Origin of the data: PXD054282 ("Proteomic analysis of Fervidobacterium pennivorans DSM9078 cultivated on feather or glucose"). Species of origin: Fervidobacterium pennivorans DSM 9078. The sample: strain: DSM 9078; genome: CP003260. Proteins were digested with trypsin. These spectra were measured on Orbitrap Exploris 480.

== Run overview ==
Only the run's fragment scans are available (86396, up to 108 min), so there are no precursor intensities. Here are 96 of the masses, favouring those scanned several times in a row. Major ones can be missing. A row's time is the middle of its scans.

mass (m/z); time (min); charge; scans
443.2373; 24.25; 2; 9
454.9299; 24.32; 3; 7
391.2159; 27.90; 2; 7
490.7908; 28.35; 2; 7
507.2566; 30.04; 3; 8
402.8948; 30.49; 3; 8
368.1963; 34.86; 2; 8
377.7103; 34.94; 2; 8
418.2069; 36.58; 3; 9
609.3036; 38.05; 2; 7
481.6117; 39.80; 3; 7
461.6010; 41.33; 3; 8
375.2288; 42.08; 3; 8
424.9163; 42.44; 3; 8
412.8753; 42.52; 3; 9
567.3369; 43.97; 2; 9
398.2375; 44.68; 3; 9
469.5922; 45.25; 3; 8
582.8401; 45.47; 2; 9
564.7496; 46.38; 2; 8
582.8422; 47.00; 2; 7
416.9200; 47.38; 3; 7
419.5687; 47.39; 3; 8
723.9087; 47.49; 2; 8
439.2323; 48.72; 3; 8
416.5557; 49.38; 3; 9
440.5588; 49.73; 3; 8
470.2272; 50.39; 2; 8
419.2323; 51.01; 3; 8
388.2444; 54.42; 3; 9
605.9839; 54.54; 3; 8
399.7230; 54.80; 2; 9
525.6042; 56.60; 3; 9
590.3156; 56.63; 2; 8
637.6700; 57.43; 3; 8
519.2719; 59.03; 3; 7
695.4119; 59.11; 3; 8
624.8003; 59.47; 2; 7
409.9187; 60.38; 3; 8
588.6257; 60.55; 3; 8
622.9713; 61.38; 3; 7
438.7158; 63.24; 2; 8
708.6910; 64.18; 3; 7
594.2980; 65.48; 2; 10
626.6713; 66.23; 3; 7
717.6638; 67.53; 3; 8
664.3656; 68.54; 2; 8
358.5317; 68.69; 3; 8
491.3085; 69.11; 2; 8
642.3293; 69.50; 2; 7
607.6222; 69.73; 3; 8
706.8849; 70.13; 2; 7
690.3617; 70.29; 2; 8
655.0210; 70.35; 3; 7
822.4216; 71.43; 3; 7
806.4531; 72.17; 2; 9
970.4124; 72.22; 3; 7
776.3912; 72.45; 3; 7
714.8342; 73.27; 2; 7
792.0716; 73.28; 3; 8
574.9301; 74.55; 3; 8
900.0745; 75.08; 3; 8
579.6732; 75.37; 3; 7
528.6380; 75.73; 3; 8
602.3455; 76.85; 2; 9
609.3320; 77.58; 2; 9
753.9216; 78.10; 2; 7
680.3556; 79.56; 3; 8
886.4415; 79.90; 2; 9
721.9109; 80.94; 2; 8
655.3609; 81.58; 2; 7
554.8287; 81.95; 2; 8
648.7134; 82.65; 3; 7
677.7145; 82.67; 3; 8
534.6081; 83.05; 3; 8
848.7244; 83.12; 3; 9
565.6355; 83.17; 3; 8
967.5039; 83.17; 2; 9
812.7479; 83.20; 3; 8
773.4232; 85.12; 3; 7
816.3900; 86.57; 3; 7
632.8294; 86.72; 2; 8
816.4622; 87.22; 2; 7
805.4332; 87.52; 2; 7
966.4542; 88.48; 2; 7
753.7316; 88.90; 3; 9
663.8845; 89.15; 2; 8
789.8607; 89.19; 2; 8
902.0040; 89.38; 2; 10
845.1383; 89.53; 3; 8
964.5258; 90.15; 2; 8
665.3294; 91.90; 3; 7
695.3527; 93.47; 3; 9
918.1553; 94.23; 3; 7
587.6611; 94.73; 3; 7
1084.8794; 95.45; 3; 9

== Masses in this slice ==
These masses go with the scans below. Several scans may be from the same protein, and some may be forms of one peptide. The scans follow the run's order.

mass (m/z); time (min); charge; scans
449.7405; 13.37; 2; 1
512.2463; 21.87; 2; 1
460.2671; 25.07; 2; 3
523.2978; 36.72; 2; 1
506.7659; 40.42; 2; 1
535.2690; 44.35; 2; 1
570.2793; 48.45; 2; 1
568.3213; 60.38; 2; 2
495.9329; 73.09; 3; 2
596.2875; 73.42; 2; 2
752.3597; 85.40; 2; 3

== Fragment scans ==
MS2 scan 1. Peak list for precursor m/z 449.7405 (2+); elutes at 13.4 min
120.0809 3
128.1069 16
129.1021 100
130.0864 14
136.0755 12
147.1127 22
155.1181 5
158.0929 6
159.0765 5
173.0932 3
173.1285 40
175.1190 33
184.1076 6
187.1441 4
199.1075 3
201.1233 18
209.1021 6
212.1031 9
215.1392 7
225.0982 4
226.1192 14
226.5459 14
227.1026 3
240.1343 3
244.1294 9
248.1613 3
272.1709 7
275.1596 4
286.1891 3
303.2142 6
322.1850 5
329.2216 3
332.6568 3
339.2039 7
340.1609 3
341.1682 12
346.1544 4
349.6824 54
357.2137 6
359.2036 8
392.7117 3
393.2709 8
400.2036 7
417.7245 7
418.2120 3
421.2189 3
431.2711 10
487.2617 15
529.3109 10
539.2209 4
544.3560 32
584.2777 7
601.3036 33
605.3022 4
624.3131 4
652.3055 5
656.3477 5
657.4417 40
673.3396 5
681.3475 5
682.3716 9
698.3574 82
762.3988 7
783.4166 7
First choice: VTPNQSPR
Confidence: 99%
Ion assignments: 158.0929 (y1-NH3) | 173.1285 (a2) | 175.1190 (y1) | 184.1076 (int. PN-CO) | 199.1075 (int. TP) | 201.1233 (b2) | 212.1031 (int. PN) | 272.1709 (y2) | 340.1609 (int. PNQ) | 341.1682 (y6-NH3++) | 349.6824 (y6++) | 359.2036 (y3) | 400.2036 (y7++) | 487.2617 (y4) | 584.2777 (y5-NH3) | 601.3036 (y5) | 698.3574 (y6)

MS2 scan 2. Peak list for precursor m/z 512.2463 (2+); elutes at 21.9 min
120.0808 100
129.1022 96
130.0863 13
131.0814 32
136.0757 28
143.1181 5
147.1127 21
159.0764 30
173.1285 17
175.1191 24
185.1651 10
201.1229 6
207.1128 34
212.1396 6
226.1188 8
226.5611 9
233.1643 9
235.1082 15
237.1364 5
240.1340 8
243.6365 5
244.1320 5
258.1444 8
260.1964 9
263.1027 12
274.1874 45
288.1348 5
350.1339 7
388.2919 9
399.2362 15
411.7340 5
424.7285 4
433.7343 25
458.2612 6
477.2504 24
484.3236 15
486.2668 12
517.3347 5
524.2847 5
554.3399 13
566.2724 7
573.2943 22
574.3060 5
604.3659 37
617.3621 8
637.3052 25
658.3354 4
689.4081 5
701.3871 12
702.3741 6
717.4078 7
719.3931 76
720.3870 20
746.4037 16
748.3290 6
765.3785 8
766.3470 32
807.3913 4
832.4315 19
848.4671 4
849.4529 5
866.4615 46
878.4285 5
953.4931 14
First choice: no peptide assigned

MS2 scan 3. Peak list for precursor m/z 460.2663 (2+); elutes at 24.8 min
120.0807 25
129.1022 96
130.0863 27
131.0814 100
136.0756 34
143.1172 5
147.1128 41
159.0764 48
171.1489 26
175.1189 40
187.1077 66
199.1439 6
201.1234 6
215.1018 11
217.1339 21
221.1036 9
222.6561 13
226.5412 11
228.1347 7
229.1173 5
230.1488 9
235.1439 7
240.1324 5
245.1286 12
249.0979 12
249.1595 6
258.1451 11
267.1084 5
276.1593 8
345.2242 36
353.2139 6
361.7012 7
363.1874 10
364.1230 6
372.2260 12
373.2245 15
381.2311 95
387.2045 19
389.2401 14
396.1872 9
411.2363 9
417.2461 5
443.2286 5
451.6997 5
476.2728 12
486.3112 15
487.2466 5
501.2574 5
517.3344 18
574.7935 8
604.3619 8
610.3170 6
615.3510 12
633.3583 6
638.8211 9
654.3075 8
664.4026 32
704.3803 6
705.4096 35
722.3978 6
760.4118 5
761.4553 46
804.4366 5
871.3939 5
First choice: SAPFKIEK
Confidence: 99%
Ion assignments: 120.0807 (imm. F) | 129.1022 (y1-H2O) | 130.0863 (y1-NH3) | 131.0814 (a2) | 147.1128 (y1) | 159.0764 (b2) | 217.1339 (int. PF-CO) | 228.1347 (a3) | 245.1286 (int. PF) | 258.1451 (y2-H2O) | 372.2260 (y6-H2O++) | 373.2245 (int. PFK) | 381.2311 (y6++) | 389.2401 (y3) | 486.3112 (int. PFKI) | 517.3344 (y4) | 615.3510 (int. PFKIE) | 664.4026 (y5) | 761.4553 (y6)

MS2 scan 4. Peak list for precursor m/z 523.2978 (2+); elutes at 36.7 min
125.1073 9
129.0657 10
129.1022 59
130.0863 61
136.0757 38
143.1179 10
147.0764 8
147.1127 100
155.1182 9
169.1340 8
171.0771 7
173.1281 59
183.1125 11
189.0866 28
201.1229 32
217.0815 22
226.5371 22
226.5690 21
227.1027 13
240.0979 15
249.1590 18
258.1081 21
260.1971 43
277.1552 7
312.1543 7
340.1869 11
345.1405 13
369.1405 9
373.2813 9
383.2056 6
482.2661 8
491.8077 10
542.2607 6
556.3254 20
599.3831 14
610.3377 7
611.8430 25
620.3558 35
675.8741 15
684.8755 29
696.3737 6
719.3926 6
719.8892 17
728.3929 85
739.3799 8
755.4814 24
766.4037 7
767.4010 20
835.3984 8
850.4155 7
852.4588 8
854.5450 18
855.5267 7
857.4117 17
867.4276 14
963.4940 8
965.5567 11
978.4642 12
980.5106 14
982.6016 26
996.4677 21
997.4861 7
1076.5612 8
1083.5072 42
First choice: no confident match

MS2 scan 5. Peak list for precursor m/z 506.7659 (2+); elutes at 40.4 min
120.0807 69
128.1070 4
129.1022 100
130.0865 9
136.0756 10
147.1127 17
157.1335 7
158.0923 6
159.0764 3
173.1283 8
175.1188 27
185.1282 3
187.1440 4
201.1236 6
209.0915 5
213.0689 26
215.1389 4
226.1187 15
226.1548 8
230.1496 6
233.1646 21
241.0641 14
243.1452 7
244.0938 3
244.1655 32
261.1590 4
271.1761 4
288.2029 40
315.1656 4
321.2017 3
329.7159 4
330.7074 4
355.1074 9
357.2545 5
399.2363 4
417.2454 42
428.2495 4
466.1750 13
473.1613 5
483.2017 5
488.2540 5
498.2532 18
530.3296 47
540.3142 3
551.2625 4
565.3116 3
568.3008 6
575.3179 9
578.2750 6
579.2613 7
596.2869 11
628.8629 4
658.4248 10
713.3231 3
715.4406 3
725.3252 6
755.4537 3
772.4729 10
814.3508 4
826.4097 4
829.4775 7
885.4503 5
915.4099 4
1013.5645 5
First choice: C(pyrocam)PNKIELR
Confidence: 75%
Ion assignments: 158.0923 (y1-NH3) | 175.1188 (y1) | 213.0689 (a2) | 241.0641 (b2) | 243.1452 (int. NK) | 271.1761 (y2-NH3) | 288.2029 (y2) | 321.2017 (y5-NH3++) | 329.7159 (y5++) | 355.1074 (b3) | 399.2363 (y3-H2O) | 417.2454 (y3) | 466.1750 (b4-NH3) | 483.2017 (b4) | 498.2532 (parent-NH3++) | 530.3296 (y4) | 578.2750 (b5-H2O) | 579.2613 (b5-NH3) | 596.2869 (b5) | 658.4248 (y5) | 725.3252 (b6) | 772.4729 (y6)

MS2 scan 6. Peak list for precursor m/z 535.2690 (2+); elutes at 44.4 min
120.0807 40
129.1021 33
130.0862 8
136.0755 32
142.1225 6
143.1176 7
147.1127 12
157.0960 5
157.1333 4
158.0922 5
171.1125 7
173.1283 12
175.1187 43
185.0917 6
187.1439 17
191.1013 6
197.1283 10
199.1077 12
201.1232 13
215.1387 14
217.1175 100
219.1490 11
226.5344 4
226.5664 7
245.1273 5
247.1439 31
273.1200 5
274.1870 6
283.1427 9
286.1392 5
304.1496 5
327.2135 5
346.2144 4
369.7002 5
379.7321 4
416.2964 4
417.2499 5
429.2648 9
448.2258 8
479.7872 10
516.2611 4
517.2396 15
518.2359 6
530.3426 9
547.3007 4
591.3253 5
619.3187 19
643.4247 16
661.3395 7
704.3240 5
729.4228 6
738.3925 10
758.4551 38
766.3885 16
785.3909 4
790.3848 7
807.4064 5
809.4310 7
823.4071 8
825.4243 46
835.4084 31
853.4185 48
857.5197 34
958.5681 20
First choice: no confident match

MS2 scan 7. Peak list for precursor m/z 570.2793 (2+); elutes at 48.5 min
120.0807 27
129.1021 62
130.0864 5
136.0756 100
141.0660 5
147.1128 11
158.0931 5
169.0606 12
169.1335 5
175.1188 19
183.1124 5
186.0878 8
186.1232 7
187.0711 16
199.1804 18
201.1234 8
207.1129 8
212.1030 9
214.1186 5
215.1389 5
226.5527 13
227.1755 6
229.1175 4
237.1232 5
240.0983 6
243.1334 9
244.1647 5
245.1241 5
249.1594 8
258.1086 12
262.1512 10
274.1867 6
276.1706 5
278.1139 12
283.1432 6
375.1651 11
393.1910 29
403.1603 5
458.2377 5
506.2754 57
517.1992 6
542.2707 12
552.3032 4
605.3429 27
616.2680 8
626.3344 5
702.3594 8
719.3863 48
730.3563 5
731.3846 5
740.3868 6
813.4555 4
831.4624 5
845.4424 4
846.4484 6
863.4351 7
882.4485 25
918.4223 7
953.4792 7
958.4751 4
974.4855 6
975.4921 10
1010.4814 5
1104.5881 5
First choice: EGAYNVIMSR
Confidence: 99%
Ion assignments: 136.0756 (imm. Y) | 158.0931 (y1-NH3) | 169.0606 (b2-H2O) | 175.1188 (y1) | 186.1232 (int. NV-CO) | 187.0711 (b2) | 214.1186 (int. NV) | 240.0983 (b3-H2O) | 245.1241 (y2-NH3) | 258.1086 (b3) | 262.1512 (y2) | 278.1139 (int. YN) | 393.1910 (y3) | 403.1603 (b4-H2O) | 506.2754 (y4) | 517.1992 (b5-H2O) | 605.3429 (y5) | 616.2680 (b6-H2O) | 702.3594 (y6-NH3) | 719.3863 (y6) | 882.4485 (y7) | 953.4792 (y8)

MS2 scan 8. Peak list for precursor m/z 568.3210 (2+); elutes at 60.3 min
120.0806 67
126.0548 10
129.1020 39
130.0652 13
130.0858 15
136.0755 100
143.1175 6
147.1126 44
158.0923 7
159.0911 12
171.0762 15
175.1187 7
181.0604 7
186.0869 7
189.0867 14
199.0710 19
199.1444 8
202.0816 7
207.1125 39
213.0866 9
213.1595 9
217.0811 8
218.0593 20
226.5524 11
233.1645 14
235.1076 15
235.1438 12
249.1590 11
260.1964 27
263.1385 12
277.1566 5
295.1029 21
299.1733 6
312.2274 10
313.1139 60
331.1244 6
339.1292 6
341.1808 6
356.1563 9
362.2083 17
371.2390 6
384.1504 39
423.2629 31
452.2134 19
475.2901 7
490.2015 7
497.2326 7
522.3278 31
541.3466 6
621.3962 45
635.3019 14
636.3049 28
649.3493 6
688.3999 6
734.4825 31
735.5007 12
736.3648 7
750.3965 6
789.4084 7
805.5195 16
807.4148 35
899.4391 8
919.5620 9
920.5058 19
First choice: ESNALVVYIK
Confidence: 99%
Ion assignments: 129.1020 (y1-H2O) | 130.0858 (y1-NH3) | 136.0755 (imm. Y) | 147.1126 (y1) | 158.0923 (int. NA-CO) | 186.0869 (int. NA) | 189.0867 (a2) | 199.0710 (b2-H2O) | 199.1444 (int. VV) | 202.0816 (int. SN) | 213.1595 (int. LV) | 217.0811 (b2) | 235.1438 (int. VY-CO) | 249.1590 (int. YI-CO) | 260.1964 (y2) | 263.1385 (int. VY) | 277.1566 (int. YI) | 299.1733 (int. NAL) | 312.2274 (int. LVV) | 313.1139 (b3-H2O) | 331.1244 (b3) | 362.2083 (int. VVY) | 384.1504 (b4-H2O) | 423.2629 (y3) | 475.2901 (int. LVVY) | 497.2326 (b5-H2O) | 522.3278 (y4) | 621.3962 (y5) | 734.4825 (y6) | 805.5195 (y7) | 919.5620 (y8)
Likely also present: GC(cam)IGTFMPVR (2+, m/z 569.28): 175.1187 (y1) | 218.0593 (b2) | 371.2390 (y3) | 649.3493 (y5) | 750.3965 (y6) | 807.4148 (y7) | 920.5058 (y8)

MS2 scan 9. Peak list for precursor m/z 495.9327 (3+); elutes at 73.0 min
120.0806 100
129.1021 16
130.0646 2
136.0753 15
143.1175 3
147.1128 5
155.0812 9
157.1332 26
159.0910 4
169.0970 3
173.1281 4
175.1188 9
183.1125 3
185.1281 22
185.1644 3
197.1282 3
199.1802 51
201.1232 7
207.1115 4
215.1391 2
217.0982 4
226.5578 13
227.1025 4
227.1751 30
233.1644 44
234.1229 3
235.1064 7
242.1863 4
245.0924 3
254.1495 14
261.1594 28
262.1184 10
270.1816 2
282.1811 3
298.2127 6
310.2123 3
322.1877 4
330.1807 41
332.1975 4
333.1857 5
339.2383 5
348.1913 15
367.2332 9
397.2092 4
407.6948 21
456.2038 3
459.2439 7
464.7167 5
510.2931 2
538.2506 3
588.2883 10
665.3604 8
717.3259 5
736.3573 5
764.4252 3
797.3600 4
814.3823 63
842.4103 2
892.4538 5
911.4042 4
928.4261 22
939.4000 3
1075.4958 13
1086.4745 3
First choice: ILALFNPEEHFR
Confidence: 99%
Ion assignments: 120.0806 (imm. F) | 157.1332 (int. LA-CO) | 175.1188 (y1) | 185.1281 (int. LA) | 199.1802 (a2) | 227.1025 (int. PE) | 227.1751 (b2) | 233.1644 (int. LF-CO) | 234.1229 (int. FN-CO) | 261.1594 (int. LF) | 262.1184 (int. FN) | 298.2127 (b3) | 322.1877 (y2) | 332.1975 (int. ALF) | 407.6948 (y6++) | 456.2038 (y7-NH3++) | 459.2439 (y3) | 464.7167 (y7++) | 538.2506 (y8++) | 588.2883 (y4) | 717.3259 (y5) | 797.3600 (y6-NH3) | 814.3823 (y6) | 911.4042 (y7-NH3) | 928.4261 (y7) | 1075.4958 (y8)

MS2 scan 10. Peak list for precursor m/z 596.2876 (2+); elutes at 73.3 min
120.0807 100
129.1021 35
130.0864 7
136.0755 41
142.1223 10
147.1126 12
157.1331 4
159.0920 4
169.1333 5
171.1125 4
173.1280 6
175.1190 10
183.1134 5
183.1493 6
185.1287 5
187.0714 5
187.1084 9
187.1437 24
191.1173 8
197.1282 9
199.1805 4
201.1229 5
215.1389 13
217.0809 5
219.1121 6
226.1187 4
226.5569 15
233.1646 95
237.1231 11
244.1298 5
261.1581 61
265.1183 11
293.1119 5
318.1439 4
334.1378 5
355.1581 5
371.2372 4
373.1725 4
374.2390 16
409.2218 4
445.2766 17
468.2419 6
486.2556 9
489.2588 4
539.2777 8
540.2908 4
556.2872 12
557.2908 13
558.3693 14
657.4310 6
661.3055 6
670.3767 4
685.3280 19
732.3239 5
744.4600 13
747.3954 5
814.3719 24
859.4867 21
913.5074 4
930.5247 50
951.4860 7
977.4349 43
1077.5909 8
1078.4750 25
First choice: ITYEEFFSR
Confidence: 99%
Ion assignments: 120.0807 (imm. F) | 136.0755 (imm. Y) | 175.1190 (y1) | 187.1437 (a2) | 197.1282 (b2-H2O) | 215.1389 (b2) | 409.2218 (y3) | 556.2872 (y4) | 685.3280 (y5) | 814.3719 (y6) | 977.4349 (y7) | 1078.4750 (y8)

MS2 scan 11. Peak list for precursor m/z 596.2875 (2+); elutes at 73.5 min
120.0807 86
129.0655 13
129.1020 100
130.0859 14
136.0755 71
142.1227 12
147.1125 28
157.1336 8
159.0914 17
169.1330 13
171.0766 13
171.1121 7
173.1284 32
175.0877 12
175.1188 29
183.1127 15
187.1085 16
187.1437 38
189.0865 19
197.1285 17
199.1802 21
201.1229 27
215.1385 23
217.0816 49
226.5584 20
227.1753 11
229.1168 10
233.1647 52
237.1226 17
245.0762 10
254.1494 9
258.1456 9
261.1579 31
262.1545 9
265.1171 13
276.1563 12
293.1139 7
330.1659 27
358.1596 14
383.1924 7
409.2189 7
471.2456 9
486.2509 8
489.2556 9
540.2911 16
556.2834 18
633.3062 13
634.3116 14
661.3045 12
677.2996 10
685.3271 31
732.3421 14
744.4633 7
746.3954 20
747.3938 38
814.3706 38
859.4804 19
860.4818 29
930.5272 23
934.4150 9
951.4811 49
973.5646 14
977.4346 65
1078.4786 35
The same precursor as scan 10 and at about the same time. Shared peaks include that scan's b2, y1, y3, y4, y5, y6, y7 and y8.
First choice: ITYEEFFSR
Confidence: 99%
Ion assignments: 120.0807 (imm. F) | 136.0755 (imm. Y) | 175.1188 (y1) | 187.1437 (a2) | 197.1285 (b2-H2O) | 215.1385 (b2) | 409.2189 (y3) | 556.2834 (y4) | 685.3271 (y5) | 814.3706 (y6) | 977.4346 (y7) | 1078.4786 (y8)
Likely also present: TDLLIDEIEK (2+, m/z 594.82): 147.1125 (y1) | 217.0816 (b2) | 276.1563 (y2) | 330.1659 (b3) | 633.3062 (y5) | 746.3954 (y6) | 859.4804 (y7)

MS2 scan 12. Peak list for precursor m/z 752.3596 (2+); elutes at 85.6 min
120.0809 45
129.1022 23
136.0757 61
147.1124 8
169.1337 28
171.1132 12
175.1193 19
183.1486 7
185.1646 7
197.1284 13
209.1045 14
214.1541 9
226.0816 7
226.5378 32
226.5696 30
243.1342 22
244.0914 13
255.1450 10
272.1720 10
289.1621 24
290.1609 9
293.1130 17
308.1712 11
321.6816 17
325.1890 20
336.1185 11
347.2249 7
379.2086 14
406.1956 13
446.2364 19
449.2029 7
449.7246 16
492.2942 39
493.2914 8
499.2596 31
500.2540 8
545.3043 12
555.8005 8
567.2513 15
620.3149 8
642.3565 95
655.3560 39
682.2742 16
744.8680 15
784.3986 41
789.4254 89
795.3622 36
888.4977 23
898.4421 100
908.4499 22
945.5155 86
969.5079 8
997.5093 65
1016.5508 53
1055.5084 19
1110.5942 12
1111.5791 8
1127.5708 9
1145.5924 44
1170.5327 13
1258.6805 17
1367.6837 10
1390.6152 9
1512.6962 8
First choice: IGYDFIIDYDNR
Confidence: 99%
Ion assignments: 120.0809 (imm. F) | 136.0757 (imm. Y) | 171.1132 (b2) | 175.1193 (y1) | 289.1621 (y2) | 449.2029 (b4) | 567.2513 (y4) | 682.2742 (y5) | 795.3622 (y6) | 908.4499 (y7) | 1055.5084 (y8) | 1170.5327 (y9) | 1390.6152 (y11)
Likely also present: HAVALYENVLEAGVFPVSSPR (3+, m/z 752.40): 209.1045 (b2) | 272.1720 (y2) | 308.1712 (b3) | 379.2086 (b4) | 446.2364 (y4) | 492.2942 (b5) | 545.3043 (y5) | 642.3565 (y6) | 655.3560 (b6) | 784.3986 (b7) | 789.4254 (y7) | 888.4977 (y8) | 898.4421 (b8) | 945.5155 (y9) | 997.5093 (b9) | 1016.5508 (y10) | 1110.5942 (b10) | 1145.5924 (y11) | 1258.6805 (y12)

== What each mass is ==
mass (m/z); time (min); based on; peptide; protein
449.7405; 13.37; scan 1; VTPNQSPR; fliP
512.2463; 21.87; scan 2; unknown; -
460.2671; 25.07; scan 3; SAPFKIEK; Uncharacterized protein (H9UAF9)
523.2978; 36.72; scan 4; unknown; -
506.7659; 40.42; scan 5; C(pyrocam)PNKIELR (uncertain); Uncharacterized protein (H9UAF9), if the peptide is right
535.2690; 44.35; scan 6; unknown; -
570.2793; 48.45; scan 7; EGAYNVIMSR; Bacterial cell division membrane protein (H9UCX8)
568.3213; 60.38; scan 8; ESNALVVYIK; Uncharacterized protein (H9UAF9)
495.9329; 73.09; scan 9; ILALFNPEEHFR; Bacterial cell division membrane protein (H9UCX8)
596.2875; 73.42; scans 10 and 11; ITYEEFFSR; fliP
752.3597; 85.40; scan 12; IGYDFIIDYDNR; Uncharacterized protein (H9UAF9)

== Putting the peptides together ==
- Scans 1, 10 and 11: 2 peptides of Flagellar biosynthetic protein FliP (fliP, U3GKA6). These scans cover residues 32-39 and 124-132 of its 250 residues.
- Scans 3, 8 and 12: 3 peptides of Uncharacterized protein (Ferpe_0362, H9UAF9). These scans cover residues 22-31 and 45-64 of its 109 residues. Scan 5 may belong here too.
- Scans 7 and 9: 2 peptides of Bacterial cell division membrane protein (Ferpe_1291, H9UCX8). These scans cover residues 195-216 of its 354 residues.